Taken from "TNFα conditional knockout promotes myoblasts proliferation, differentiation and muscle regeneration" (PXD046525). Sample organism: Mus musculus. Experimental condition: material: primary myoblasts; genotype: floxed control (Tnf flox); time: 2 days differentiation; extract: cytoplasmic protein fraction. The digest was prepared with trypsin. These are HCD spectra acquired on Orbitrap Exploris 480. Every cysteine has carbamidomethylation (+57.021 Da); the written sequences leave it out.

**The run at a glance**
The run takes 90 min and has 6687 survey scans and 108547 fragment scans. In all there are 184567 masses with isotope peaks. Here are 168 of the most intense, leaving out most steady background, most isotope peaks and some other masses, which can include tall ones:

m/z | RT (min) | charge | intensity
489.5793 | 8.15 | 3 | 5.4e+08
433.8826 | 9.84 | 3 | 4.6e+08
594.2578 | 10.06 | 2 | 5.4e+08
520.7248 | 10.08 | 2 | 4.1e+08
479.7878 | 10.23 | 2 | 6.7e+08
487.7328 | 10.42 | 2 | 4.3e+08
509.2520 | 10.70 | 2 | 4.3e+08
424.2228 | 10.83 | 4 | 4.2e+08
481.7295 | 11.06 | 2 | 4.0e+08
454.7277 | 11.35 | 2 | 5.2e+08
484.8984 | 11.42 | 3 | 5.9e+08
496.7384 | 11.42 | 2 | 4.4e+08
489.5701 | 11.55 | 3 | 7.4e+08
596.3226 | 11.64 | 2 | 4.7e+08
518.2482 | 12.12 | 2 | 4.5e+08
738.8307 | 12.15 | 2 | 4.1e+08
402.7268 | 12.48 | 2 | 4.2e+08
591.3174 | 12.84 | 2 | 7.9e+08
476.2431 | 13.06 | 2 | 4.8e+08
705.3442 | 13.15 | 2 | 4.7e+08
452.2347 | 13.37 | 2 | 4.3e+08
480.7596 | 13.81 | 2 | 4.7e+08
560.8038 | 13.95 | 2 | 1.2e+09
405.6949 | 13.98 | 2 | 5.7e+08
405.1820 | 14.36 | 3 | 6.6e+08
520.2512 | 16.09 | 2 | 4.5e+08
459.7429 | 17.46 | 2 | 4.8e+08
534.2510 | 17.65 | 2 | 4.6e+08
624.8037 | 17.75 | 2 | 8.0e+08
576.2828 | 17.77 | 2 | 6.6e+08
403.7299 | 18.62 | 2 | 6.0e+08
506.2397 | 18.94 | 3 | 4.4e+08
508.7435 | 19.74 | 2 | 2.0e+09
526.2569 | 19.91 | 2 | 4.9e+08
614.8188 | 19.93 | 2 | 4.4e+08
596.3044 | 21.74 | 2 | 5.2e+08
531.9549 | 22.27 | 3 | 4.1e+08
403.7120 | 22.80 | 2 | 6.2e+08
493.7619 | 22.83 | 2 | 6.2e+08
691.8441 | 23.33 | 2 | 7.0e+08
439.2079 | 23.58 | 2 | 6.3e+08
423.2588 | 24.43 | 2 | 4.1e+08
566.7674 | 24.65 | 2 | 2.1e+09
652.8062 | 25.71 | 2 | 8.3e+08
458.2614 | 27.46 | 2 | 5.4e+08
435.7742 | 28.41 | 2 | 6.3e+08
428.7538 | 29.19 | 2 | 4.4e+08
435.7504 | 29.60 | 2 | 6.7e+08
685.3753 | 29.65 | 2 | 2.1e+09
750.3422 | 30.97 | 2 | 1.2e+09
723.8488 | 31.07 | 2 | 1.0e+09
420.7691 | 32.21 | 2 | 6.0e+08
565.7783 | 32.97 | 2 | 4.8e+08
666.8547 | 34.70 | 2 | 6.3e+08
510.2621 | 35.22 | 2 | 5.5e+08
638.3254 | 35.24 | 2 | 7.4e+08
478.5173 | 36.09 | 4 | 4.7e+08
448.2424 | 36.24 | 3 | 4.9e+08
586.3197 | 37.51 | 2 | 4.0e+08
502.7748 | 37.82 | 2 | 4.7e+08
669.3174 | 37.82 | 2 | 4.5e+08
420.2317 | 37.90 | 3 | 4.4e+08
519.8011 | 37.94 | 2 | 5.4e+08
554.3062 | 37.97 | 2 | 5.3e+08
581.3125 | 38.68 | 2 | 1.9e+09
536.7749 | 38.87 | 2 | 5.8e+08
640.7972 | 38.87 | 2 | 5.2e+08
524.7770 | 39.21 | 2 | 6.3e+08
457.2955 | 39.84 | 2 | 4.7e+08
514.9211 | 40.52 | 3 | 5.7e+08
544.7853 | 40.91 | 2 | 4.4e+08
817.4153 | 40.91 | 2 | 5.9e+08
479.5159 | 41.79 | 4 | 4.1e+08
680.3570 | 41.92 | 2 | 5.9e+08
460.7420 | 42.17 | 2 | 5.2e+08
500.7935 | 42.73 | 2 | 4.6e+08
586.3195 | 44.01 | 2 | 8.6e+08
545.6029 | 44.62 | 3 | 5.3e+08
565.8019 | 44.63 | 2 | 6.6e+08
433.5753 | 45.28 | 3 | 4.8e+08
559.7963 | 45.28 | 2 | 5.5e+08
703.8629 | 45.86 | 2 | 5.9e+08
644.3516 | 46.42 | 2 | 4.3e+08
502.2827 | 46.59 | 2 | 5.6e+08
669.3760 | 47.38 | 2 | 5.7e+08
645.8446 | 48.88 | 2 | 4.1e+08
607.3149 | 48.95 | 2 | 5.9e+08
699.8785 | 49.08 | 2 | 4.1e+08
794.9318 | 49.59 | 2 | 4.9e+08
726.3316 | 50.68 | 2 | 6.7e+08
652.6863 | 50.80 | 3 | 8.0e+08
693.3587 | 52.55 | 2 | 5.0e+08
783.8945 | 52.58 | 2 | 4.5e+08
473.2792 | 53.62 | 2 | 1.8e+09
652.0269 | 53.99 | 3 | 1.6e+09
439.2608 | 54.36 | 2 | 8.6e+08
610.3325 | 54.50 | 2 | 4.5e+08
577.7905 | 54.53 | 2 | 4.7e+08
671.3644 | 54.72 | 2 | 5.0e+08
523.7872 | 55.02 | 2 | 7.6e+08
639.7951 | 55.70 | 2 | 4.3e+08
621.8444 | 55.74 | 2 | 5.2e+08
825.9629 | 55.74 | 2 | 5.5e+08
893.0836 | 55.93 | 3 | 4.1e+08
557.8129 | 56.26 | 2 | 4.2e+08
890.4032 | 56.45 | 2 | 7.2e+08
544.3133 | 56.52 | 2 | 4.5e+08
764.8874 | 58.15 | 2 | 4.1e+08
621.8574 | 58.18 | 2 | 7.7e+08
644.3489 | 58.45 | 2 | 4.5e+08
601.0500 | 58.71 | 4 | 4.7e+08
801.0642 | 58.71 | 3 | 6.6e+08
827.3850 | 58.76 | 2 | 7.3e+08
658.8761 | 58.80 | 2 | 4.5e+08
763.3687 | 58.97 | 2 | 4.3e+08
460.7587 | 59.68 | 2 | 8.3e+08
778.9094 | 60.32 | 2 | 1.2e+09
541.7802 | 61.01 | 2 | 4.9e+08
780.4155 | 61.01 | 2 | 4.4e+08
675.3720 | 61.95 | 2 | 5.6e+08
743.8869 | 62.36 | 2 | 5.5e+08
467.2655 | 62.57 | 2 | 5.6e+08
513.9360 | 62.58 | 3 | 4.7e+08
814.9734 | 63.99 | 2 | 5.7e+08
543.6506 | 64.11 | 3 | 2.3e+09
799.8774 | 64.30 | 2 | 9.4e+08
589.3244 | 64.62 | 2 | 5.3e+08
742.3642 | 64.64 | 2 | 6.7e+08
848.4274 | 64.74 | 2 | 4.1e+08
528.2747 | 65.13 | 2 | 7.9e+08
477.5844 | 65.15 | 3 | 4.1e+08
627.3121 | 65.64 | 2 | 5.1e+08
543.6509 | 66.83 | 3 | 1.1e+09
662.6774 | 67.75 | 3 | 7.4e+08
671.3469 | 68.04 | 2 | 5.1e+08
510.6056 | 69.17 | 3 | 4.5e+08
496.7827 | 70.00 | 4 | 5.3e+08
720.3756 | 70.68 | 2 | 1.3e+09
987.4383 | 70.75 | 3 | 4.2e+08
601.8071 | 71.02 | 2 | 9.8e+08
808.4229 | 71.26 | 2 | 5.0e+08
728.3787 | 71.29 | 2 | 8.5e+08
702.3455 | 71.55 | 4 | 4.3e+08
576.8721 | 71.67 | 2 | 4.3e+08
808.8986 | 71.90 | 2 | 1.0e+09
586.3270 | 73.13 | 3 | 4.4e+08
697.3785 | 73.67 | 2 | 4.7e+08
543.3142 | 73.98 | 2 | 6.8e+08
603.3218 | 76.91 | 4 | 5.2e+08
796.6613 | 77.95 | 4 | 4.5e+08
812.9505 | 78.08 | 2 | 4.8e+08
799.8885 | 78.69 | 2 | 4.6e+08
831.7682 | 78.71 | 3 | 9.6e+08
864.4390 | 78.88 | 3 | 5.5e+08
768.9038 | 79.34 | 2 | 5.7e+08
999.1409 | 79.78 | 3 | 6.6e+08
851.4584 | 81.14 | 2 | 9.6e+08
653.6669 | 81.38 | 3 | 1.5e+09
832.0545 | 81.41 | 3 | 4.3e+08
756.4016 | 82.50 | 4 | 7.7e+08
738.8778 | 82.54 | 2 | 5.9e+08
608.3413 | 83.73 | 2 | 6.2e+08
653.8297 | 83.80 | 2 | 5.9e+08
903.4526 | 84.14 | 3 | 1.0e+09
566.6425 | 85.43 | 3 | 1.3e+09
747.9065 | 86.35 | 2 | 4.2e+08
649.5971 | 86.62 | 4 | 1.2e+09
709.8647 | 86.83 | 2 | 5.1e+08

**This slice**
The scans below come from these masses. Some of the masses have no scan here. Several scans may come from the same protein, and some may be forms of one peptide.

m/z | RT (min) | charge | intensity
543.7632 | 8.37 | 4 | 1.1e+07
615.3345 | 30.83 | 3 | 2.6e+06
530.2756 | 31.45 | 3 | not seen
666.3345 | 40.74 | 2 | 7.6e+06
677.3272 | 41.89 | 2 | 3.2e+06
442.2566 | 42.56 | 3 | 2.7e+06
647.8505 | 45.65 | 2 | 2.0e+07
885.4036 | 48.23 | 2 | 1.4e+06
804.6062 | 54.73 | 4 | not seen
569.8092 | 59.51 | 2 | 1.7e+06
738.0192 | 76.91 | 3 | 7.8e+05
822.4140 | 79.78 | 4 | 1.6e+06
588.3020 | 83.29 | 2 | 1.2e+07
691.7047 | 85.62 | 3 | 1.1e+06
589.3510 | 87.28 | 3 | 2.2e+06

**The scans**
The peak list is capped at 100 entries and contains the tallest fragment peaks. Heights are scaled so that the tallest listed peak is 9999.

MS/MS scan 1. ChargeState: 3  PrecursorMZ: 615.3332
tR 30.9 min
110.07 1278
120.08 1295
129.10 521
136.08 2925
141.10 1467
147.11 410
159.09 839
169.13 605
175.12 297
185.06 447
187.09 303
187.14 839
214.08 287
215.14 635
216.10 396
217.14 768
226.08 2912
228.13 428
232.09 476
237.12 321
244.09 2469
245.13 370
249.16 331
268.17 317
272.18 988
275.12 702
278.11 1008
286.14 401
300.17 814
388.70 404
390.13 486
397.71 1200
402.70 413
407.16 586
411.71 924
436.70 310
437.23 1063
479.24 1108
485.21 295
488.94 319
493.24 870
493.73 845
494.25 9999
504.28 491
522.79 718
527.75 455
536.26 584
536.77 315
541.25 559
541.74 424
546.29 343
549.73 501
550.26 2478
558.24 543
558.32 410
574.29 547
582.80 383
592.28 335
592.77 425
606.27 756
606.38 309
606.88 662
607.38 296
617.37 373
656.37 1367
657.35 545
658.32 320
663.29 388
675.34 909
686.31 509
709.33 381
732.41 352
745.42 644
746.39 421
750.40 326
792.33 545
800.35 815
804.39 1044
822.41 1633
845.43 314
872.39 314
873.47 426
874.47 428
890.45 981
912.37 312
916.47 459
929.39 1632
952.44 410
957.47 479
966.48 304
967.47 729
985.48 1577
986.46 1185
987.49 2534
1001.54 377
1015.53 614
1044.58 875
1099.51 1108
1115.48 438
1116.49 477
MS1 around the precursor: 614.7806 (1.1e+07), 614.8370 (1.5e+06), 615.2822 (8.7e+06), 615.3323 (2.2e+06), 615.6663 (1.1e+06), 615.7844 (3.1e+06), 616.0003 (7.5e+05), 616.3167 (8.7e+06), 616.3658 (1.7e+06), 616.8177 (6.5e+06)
Assignment: SSGLSTPVAPSAGHLAHVR
Est. probability: 0.90
Peaks accounted for:
110.07: Imm-H
175.12: y1
214.08: b3-H2O
232.09: b3
522.79: y10 2+
656.37: y13 2+
732.41: y6
750.40: y15 2+
966.48: b11-H2O
1044.58: y10

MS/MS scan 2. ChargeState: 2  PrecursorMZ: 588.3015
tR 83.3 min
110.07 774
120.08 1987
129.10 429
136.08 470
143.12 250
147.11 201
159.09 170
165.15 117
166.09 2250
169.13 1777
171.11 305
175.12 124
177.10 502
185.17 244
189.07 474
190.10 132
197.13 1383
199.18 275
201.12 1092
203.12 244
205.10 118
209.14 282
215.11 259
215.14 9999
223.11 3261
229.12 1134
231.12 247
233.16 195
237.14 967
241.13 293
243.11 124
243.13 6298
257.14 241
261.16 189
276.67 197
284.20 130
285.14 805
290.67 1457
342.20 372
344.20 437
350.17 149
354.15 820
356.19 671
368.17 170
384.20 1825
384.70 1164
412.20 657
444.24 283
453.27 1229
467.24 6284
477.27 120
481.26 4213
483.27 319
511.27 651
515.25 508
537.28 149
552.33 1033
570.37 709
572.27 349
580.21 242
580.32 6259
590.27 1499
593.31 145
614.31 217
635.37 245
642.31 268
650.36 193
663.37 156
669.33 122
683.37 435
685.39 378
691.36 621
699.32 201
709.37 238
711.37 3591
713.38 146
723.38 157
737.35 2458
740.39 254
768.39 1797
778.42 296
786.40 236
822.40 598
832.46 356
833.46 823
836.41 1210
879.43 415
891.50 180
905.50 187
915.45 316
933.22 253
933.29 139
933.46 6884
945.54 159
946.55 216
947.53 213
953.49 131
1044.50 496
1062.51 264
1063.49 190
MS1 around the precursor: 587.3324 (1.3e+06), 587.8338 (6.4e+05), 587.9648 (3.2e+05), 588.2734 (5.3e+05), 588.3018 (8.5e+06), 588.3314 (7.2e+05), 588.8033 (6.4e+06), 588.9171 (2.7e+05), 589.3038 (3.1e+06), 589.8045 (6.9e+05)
Assignment: IEPVFHVMGF
Est. probability: 0.99
Peaks accounted for:
110.07: Imm-H
120.08: Imm-F
166.09: y1
169.13: int(PV-CO)
189.07: int(MG)
197.13: int(PV)
203.12: int(VM-CO)
205.10: y2-H2O
209.14: int(HV-CO)
215.14: a2
223.11: y2
231.12: int(VM)
237.14: int(HV)
243.13: b2
257.14: int(FH-CO)
285.14: int(FH)
344.20: int(PVF)
354.15: y3
368.17: int(HVM)
384.20: int(VFH)
467.24: y8 2+
481.26: int(PVFH)
483.27: int(VFHV)
515.25: int(FHVM)
580.32: int(PVFHV)
590.27: y5
711.37: int(PVFHVM)
723.38: b6
737.35: y6
836.41: y7
933.46: y8
953.49: b8
1044.50: y9-H2O
1062.51: y9

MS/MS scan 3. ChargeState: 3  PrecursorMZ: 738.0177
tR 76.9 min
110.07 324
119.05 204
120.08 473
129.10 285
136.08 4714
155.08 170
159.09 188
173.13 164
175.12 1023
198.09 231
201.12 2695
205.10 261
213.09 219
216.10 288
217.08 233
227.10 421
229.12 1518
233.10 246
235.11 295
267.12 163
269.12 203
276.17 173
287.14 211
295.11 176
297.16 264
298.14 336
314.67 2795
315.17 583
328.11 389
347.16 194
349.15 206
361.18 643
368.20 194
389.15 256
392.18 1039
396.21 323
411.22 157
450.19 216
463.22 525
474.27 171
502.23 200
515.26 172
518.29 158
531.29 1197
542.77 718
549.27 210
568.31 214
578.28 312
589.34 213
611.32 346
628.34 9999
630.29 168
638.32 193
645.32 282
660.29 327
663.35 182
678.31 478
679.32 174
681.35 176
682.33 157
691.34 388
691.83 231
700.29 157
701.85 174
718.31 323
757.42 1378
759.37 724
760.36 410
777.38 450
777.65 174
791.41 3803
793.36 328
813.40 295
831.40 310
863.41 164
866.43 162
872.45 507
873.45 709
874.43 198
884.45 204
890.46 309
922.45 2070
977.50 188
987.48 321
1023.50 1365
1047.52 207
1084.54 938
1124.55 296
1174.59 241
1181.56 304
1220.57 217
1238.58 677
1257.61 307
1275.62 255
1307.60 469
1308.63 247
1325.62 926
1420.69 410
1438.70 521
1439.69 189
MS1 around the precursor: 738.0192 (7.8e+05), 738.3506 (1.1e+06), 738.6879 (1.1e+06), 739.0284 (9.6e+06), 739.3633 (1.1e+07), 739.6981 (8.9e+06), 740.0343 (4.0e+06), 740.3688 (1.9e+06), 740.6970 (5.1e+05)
Assignment: SELCLDLPEAPDDPAALETR
Est. probability: 0.90
Peaks accounted for:
175.12: y1
217.08: b2
276.17: y2
518.29: y4
542.77: y10 2+
578.28: y11 2+
589.34: y5
682.33: y13-H2O 2+
691.34: y13 2+
700.29: b6-H2O
718.31: b6
757.42: y7
831.40: b7
872.45: y8
987.48: y9
1084.54: y10

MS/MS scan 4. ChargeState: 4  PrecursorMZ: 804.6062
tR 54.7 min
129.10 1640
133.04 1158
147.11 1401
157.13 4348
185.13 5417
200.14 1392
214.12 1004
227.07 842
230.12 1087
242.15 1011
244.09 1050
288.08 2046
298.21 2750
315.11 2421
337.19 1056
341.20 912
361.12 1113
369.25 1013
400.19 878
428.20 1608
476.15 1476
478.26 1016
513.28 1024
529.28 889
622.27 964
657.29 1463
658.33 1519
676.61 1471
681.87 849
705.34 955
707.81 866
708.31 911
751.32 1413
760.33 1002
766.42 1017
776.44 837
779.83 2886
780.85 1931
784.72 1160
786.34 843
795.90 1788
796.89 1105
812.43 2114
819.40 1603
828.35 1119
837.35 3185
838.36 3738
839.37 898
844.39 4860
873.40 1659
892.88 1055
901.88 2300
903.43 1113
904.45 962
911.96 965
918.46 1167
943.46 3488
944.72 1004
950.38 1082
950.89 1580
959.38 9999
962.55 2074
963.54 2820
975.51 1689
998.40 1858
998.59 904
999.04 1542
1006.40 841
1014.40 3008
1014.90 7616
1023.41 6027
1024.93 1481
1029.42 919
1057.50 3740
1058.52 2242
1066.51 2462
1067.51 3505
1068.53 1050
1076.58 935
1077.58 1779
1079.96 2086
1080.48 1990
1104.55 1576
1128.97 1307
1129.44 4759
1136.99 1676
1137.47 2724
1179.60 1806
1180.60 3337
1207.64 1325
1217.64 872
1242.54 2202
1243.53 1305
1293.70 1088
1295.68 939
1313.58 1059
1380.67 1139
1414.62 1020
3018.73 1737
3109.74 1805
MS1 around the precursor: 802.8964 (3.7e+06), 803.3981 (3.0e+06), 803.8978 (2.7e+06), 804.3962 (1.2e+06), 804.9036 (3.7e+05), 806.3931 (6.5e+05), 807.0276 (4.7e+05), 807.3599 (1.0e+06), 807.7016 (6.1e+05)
Assignment: ALLACEADVNIQDEDGSTALMCACEHGHK
Est. probability: 0.99
Peaks accounted for:
129.10: y1-H2O
133.04: Imm-C(cam)
147.11: y1
157.13: a2
185.13: b2
214.12: int(VN)
242.15: int(IQ)
244.09: int(QD)
298.21: b3
341.20: y3
361.12: int(ACE)
369.25: b4
476.15: int(CEAD)
478.26: y4
529.28: b5
657.29: y11 2+
658.33: b6
707.81: y12 2+
708.31: y12 2+ isotope
751.32: y13 2+
779.83: y14 2+
828.35: y15-H2O 2+
837.35: y15 2+
838.36: y7
844.39: b8
892.88: y16-H2O 2+
901.88: y16 2+
943.46: b9
950.38: y17-H2O 2+
950.89: y17-NH3 2+
959.38: y17 2+
998.40: y8
1014.40: y18-H2O 2+
1014.90: y18-NH3 2+
1023.41: y18 2+
1057.50: b10
1079.96: y19 2+
1129.44: y9
1136.99: y20 2+
1242.54: y10
1313.58: y11
1414.62: y12

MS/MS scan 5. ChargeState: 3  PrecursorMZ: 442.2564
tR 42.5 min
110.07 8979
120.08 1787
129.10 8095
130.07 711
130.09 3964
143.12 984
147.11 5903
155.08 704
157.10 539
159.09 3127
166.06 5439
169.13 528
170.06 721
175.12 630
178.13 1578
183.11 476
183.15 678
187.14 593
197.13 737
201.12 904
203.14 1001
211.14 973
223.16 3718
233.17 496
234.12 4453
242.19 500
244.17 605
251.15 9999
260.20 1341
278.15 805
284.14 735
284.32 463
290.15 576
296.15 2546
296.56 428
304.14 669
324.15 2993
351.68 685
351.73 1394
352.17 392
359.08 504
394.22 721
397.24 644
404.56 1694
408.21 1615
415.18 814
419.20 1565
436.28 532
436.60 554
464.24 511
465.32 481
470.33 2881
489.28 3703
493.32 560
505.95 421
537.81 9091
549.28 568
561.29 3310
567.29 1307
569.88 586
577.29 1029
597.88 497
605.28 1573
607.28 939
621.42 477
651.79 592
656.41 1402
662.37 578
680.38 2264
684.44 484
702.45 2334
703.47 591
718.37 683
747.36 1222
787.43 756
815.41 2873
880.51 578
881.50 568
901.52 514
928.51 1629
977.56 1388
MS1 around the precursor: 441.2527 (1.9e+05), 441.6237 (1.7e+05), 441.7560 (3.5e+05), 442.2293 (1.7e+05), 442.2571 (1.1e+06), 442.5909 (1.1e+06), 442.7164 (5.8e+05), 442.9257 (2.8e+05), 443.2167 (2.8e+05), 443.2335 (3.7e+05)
Assignment: LHPPSHWPLIK
Est. probability: 0.99
Peaks accounted for:
110.07: Imm-H
129.10: y1-H2O
130.09: y1-NH3
147.11: y1
159.09: Imm-W
183.15: int(PL-CO)
187.14: y3 2+
211.14: int(PL)
223.16: a2
242.19: y2-H2O
251.15: b2
260.20: y2
284.14: int(WP)
296.15: int(HW-CO)
324.15: int(HW)
397.24: y6 2+
404.56: y10 3+
419.20: int(HPPS)
470.33: y4
489.28: y8 2+
537.81: y9 2+
605.28: int(PPSHW)
656.41: y5
718.37: int(PSHWPL)
880.51: y7
977.56: y8

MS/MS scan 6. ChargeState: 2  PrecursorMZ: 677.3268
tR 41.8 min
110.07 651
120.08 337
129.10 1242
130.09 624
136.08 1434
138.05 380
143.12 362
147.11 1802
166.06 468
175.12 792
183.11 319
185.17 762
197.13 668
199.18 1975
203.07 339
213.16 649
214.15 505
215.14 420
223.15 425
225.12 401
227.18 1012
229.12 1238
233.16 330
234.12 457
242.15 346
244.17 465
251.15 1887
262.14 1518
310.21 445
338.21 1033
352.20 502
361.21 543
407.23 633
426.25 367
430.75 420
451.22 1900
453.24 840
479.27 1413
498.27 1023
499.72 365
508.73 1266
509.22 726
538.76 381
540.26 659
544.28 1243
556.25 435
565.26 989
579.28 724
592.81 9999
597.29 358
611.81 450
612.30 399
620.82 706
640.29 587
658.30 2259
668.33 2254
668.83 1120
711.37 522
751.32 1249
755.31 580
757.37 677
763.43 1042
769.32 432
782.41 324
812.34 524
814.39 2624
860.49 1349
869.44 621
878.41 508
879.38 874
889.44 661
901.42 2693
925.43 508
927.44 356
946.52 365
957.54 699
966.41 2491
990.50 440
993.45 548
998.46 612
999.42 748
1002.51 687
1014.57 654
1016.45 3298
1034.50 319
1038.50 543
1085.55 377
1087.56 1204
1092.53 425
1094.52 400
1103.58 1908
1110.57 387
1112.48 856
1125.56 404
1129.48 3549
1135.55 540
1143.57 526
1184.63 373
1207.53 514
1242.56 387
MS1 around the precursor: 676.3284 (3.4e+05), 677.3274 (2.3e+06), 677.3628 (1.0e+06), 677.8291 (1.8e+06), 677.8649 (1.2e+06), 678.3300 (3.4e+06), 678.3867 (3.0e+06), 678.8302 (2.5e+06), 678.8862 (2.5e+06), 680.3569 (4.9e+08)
Assignment: (pyro)-QLLDSGVCHVDK
Est. probability: 0.99
Peaks accounted for:
110.07: Imm-H
129.10: y1-H2O
130.09: y1-NH3
147.11: y1
197.13: a2
225.12: b2
262.14: y2
310.21: a3
338.21: b3
361.21: y3
451.22: y8 2+
453.24: b4
498.27: y4
499.72: y9-H2O 2+
508.73: y9 2+
540.26: b5
556.25: y10-H2O 2+
565.26: y10 2+
579.28: b6-H2O
597.29: b6
640.29: y5-H2O
658.30: y5
668.33: p-H2O 2+
668.83: p-NH3 2+
757.37: y6
814.39: y7
901.42: y8
993.45: b9
999.42: y9-NH3
1016.45: y9
1092.53: b10
1207.53: b11

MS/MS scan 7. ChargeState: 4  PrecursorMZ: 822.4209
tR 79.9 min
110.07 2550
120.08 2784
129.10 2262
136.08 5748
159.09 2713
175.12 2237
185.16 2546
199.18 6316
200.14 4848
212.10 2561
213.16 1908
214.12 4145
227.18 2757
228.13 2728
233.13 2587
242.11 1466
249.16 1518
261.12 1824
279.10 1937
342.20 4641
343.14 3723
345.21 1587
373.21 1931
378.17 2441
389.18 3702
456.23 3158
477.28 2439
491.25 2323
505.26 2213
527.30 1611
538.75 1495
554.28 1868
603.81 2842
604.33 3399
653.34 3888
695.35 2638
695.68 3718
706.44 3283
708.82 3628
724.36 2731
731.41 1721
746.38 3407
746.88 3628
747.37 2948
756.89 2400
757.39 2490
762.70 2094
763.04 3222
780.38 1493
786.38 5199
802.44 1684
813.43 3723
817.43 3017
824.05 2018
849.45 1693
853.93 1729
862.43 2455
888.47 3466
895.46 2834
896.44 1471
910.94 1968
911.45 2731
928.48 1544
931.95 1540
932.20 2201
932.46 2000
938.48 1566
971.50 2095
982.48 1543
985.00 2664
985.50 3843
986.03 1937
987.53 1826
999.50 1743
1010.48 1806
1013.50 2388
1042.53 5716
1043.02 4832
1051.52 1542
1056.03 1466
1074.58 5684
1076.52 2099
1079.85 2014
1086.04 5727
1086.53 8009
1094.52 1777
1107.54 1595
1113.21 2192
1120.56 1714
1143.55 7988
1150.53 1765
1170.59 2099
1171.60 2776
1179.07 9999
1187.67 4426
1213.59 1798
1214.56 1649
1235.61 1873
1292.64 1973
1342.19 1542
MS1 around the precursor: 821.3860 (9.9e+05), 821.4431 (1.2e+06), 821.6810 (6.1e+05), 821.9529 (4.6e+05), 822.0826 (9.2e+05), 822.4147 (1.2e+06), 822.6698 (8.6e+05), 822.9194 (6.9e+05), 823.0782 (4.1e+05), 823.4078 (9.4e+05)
Assignment: LLDYVVNIADSN(deam)GNTALHYSVSHANFPVVR
Est. probability: 0.70
Other contenders: LLDYVVNIADSNGN(deam)TALHYSVSHANFPVVR, probability 0.15; another sequence or form, probability 0.15
Peaks accounted for (first sequence):
110.07: Imm-H
120.08: Imm-F
136.08: Imm-Y
175.12: y1
199.18: a2
227.18: b2
342.20: b3
378.17: int(DYV)
491.25: int(LDYV)
505.26: b4
604.33: b5
695.35: y19 3+
724.36: y20 3+
731.41: y6
756.89: y13 2+
757.39: y13 2+ isotope
762.70: y21 3+
763.04: y21 3+ isotope
786.38: y22 3+
813.43: y14 2+
817.43: b7
982.48: y27 3+
985.00: y18 2+
985.50: y18 2+ isotope
1042.53: y19 2+
1086.04: y20 2+
1143.55: y21 2+
1179.07: y22 2+
1235.61: y23 2+
1292.64: y24 2+
1342.19: y25 2+

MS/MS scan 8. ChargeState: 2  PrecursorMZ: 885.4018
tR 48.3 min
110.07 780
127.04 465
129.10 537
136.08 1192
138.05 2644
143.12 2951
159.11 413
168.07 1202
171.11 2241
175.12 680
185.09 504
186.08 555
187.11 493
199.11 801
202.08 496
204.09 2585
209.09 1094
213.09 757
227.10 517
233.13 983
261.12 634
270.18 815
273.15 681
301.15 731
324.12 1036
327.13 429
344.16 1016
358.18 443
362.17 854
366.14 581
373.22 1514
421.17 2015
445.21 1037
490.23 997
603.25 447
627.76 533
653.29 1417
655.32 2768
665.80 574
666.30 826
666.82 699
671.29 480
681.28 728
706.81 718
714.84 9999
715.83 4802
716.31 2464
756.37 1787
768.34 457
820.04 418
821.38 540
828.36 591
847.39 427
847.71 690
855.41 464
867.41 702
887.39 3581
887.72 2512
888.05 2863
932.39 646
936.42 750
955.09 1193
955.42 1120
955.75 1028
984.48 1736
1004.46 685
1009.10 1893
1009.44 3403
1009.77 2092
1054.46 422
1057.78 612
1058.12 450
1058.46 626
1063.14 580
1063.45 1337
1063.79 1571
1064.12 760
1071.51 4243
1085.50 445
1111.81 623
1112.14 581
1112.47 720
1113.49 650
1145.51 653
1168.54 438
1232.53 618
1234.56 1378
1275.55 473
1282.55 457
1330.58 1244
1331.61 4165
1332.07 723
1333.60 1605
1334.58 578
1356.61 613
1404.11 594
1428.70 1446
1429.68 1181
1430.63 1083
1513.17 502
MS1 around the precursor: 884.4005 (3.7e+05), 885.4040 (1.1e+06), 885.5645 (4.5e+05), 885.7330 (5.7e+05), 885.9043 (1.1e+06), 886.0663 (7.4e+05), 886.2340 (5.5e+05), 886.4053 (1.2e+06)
Assignment: EPDPPYSVETPYGYR
Est. probability: 0.99
Peaks accounted for:
136.08: Imm-Y
175.12: y1
199.11: a2
209.09: b2-H2O
227.10: b2
324.12: b3-H2O
344.16: int(TPY-H2O)
358.18: int(PPY)
362.17: int(TPY)
421.17: b4-H2O
445.21: int(PPYS)
655.32: y5
681.28: b6-H2O
714.84: y12 2+
756.37: y6
867.41: y7-H2O
984.48: y8
1071.51: y9
1234.56: y10

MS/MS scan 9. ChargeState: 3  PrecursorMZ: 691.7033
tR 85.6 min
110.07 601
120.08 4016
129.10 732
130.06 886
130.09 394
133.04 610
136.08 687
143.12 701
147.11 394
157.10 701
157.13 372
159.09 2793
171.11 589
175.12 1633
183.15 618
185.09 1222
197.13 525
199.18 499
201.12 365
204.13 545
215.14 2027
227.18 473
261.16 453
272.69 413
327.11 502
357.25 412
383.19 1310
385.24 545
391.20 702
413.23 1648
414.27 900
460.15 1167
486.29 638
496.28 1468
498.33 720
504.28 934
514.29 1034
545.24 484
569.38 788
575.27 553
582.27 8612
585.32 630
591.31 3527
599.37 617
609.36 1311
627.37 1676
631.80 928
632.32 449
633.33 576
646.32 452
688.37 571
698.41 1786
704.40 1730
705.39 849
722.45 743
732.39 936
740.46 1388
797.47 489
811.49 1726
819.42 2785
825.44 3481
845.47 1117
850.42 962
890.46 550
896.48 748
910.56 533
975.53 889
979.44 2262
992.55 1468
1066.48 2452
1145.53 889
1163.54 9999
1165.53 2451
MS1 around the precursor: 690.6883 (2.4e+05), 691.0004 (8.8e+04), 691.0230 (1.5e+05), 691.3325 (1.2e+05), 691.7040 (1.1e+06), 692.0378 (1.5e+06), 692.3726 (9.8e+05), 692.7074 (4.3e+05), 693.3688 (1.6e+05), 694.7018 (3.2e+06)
Assignment: EITGLLLAVPSCDISLTDR
Est. probability: 0.99
Peaks accounted for:
133.04: Imm-C(cam)
143.12: int(GL-CO)
157.10: int(PS-CO)
171.11: int(GL)
175.12: y1
185.09: int(PS)
197.13: int(VP)
199.18: int(LL-CO)
201.12: int(IS)
215.14: a2
227.18: int(LL)
383.19: b4-H2O
385.24: int(ITGL)
391.20: y3
460.15: int(PSCD)
486.29: a5
496.28: b5-H2O
504.28: y4
514.29: b5
582.27: y10 2+
591.31: y5
609.36: b6-H2O
627.37: b6
631.80: y11 2+
704.40: y6
722.45: b7-H2O
740.46: b7
811.49: b8
819.42: y7
910.56: b9
979.44: y8
1066.48: y9
1145.53: y10-H2O
1163.54: y10

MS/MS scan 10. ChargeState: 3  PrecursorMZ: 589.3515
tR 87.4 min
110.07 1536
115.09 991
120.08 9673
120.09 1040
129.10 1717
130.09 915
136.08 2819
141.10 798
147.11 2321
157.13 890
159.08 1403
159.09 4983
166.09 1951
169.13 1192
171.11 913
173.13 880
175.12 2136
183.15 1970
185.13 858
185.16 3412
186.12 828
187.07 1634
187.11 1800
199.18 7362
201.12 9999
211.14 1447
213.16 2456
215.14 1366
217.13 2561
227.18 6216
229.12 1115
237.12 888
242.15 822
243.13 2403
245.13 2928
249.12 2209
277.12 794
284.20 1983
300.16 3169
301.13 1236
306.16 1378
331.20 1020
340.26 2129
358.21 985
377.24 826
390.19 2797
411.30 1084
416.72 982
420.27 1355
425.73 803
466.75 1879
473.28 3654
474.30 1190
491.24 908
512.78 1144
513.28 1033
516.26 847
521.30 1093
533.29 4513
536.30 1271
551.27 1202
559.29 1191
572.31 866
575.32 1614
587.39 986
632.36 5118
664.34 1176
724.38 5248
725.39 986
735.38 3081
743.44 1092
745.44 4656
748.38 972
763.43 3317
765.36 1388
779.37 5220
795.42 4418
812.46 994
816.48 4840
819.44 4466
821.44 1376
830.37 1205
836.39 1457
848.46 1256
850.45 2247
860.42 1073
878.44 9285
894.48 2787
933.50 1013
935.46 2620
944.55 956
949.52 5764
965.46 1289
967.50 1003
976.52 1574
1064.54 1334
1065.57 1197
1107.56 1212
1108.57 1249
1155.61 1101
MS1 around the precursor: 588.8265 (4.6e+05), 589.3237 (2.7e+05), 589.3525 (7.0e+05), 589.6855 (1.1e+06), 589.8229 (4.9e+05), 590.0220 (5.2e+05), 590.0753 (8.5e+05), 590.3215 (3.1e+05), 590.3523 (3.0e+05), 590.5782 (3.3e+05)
Assignment: LIILASGGPQALVNIMR
Est. probability: 0.99
Peaks accounted for:
175.12: y1
199.18: a2
227.18: b2
306.16: y2
340.26: b3
512.78: y9-NH3 2+
516.26: y4-NH3
521.30: y9 2+
533.29: y4
632.36: y5
745.44: y6
816.48: y7
944.55: y8
1155.61: y11

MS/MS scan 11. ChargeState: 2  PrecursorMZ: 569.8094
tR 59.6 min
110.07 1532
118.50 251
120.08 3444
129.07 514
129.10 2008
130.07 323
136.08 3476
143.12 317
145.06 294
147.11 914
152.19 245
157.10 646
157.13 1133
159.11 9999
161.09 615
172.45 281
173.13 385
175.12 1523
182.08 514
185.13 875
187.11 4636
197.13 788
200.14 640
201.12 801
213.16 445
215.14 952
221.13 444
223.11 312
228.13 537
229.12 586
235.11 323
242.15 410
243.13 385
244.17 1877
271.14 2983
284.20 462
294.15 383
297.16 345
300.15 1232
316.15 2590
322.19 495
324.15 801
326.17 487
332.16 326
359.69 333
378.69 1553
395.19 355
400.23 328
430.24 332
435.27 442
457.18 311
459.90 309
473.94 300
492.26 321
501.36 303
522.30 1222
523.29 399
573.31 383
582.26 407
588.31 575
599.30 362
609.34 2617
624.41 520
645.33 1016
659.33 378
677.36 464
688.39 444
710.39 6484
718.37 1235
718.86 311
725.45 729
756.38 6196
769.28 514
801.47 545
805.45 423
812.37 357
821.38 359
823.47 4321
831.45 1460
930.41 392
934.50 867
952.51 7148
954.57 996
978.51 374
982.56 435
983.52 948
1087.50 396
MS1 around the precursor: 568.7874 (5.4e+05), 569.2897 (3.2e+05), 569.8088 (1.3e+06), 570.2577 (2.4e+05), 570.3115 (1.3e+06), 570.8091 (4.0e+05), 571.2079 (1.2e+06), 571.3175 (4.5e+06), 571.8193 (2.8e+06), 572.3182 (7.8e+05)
Assignment: SVELTSSLFR
Est. probability: 0.99
Peaks accounted for:
120.08: Imm-F
159.11: a2
173.13: int(SL-CO)
175.12: y1
187.11: b2
197.13: int(LT-H2O)
201.12: int(SL)
215.14: int(LT)
229.12: int(VE)
243.13: int(EL)
316.15: b3
322.19: y2
435.27: y3
522.30: y4
599.30: b6-H2O
609.34: y5
710.39: y6
805.45: y7-H2O
823.47: y7
934.50: y8-H2O
952.51: y8

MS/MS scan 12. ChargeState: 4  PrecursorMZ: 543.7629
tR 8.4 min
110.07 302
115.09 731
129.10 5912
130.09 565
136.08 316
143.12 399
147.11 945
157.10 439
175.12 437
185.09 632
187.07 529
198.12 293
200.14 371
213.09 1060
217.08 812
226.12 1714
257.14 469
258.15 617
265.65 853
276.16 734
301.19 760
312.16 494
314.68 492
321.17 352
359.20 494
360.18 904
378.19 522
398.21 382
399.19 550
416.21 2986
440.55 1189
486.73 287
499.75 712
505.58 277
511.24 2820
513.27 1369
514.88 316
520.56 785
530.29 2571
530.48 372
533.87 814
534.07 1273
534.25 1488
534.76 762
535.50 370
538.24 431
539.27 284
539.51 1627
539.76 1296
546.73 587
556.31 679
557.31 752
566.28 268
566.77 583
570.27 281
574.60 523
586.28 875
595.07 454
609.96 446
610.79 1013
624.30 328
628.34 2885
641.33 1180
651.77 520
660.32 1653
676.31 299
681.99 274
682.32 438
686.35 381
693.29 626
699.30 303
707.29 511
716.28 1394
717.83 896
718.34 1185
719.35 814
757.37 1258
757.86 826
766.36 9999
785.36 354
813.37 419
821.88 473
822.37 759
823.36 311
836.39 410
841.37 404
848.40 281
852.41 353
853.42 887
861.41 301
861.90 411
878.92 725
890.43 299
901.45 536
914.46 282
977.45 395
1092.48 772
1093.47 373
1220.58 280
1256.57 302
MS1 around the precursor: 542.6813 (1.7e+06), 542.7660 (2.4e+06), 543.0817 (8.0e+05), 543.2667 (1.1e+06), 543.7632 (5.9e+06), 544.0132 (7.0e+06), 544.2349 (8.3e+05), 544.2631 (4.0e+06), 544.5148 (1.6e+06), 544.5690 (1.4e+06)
Assignment: no peptide assigned

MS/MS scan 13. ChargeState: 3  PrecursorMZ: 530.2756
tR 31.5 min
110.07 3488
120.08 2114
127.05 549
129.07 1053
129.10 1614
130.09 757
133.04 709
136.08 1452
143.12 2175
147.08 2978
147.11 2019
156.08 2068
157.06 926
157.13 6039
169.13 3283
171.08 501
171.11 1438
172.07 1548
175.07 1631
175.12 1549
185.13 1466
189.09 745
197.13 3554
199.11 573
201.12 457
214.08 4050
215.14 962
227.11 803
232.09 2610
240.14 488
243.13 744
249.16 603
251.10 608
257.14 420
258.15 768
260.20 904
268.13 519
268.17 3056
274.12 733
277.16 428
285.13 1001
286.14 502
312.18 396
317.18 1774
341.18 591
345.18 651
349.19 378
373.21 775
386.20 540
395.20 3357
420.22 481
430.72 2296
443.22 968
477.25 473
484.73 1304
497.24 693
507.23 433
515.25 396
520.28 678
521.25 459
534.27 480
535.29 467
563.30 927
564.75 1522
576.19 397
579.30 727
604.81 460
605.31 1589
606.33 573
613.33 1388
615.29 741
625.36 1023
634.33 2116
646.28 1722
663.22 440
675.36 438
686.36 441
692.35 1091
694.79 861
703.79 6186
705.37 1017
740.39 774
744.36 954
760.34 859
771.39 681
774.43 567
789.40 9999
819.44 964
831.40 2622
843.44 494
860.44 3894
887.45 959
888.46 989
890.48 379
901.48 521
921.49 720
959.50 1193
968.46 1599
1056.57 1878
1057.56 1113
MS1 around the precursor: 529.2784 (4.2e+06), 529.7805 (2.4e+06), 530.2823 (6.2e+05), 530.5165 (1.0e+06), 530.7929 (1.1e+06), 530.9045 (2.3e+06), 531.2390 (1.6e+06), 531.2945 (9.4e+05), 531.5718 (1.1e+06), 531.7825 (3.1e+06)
Against scan 1, the neutral mass is about 255.17 Da lighter. Recurring here: that scan's b3. Moved by the same mass, divided by the ion's charge: that scan's y10 to 789.40 (y8 here), y10 2+ to 395.20 (y8 2+ here).
Assignment: SSGLSTPVAPSAGHLAH
Est. probability: 0.99
Peaks accounted for:
110.07: Imm-H
147.08: a2
156.08: y1
157.06: b2-H2O
175.07: b2
214.08: b3-H2O
227.11: y2
232.09: b3
240.14: int(SGL-H2O)
258.15: int(SGL)
268.13: int(STP-H2O)
268.17: int(PVA)
286.14: int(STP)
317.18: a4
345.18: b4
386.20: y8-H2O 2+
395.20: y8 2+
430.72: y9 2+
477.25: y4
515.25: b6-H2O
534.27: y5
563.30: int(PSAGHL)
579.30: y12 2+
605.31: y6
692.35: y7
771.39: y8-H2O
789.40: y8
860.44: y9
959.50: y10
1056.57: y11

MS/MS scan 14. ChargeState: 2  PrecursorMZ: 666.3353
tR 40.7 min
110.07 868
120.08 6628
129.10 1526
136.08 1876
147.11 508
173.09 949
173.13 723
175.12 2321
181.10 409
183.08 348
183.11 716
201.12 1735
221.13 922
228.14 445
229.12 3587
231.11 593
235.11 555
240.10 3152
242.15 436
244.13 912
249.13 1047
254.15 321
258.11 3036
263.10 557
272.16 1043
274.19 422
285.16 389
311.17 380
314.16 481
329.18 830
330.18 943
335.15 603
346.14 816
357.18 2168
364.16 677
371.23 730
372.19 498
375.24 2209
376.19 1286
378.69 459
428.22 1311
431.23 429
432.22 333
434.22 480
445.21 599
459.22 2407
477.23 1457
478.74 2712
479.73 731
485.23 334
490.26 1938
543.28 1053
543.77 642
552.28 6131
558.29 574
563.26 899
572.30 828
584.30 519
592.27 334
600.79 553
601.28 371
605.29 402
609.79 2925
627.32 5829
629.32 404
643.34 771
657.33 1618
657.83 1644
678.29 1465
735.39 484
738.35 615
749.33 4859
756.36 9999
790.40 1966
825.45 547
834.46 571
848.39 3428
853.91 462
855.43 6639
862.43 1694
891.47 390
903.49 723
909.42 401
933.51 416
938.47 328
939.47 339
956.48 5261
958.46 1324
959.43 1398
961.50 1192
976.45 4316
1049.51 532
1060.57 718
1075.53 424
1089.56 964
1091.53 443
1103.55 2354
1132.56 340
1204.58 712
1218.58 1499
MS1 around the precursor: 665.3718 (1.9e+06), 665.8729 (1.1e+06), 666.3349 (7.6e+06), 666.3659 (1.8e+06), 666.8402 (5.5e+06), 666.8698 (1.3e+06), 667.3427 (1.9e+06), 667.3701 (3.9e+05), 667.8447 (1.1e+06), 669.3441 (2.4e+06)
Assignment: LDFTVEHDSLR
Est. probability: 0.99
Peaks accounted for:
110.07: Imm-H
120.08: Imm-F
175.12: y1
201.12: a2
221.13: int(FT-CO)
229.12: b2
231.11: int(FT-H2O)
235.11: int(DF-CO)
249.13: int(FT)
263.10: int(DF)
314.16: y5 2+
375.24: y3
376.19: b3
378.69: y6 2+
428.22: y7 2+
459.22: b4-H2O
477.23: b4
478.74: y8 2+
490.26: y4
552.28: y9 2+
558.29: b5-H2O
600.79: y10-H2O 2+
601.28: y10-NH3 2+
609.79: y10 2+
627.32: y5
657.33: p-H2O 2+
657.83: p-H2O 2+ isotope
738.35: y6-H2O
756.36: y6
855.43: y7
938.47: y8-H2O
939.47: y8-H2O isotope
956.48: y8
1103.55: y9
1218.58: y10
Further peaks fit a co-eluting peptide: KDWLFAPHYR (2+, m/z 666.85): b2 244.13, y4 572.30, y5 643.34, y6 790.40, y7 903.49, y8 1089.56

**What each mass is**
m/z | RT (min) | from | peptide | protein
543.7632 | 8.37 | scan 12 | unlabelled | -
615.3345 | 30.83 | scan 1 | SSGLSTPVAPSAGHLAHVR | Kank2
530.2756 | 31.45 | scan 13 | SSGLSTPVAPSAGHLAH | Kank2
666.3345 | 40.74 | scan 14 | LDFTVEHDSLR | Nomo1
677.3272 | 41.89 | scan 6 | (pyro)-QLLDSGVCHVDK | Kank2
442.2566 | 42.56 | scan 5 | LHPPSHWPLIK | Ctnnb1
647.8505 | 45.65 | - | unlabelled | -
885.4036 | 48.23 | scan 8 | EPDPPYSVETPYGYR | Kank2
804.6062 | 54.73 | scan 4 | ALLACEADVNIQDEDGSTALMCACEHGHK | Kank2
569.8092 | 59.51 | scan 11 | SVELTSSLFR | Ctnnb1
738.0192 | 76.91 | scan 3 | SELCLDLPEAPDDPAALETR | Kank2
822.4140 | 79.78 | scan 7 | LLDYVVNIADSN(deam)GNTALHYSVSHANFPVVR (site uncertain) | Kank2
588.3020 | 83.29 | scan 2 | IEPVFHVMGF | Nomo1
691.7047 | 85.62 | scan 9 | EITGLLLAVPSCDISLTDR | Kank2
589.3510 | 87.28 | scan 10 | LIILASGGPQALVNIMR | Ctnnb1

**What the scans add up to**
- Scans 1, 3, 4, 6, 7, 8, 9 and 13: 8 peptides of KN motif and ankyrin repeat domain-containing protein 2 (Kank2, Q8BX02). These scans cover residues 27-41, 173-191, 248-267, 647-688 and 749-796 of its 843 residues.
- Scans 2 and 14: 2 peptides of BOS complex subunit NOMO1 (Nomo1, Q6GQT9). These scans cover residues 301-321 of its 1214 residues.
- Scans 5, 10 and 11: 3 peptides of Catenin beta-1 (Ctnnb1, Q02248). These scans cover residues 313-329, 498-508 and 675-684 of its 781 residues.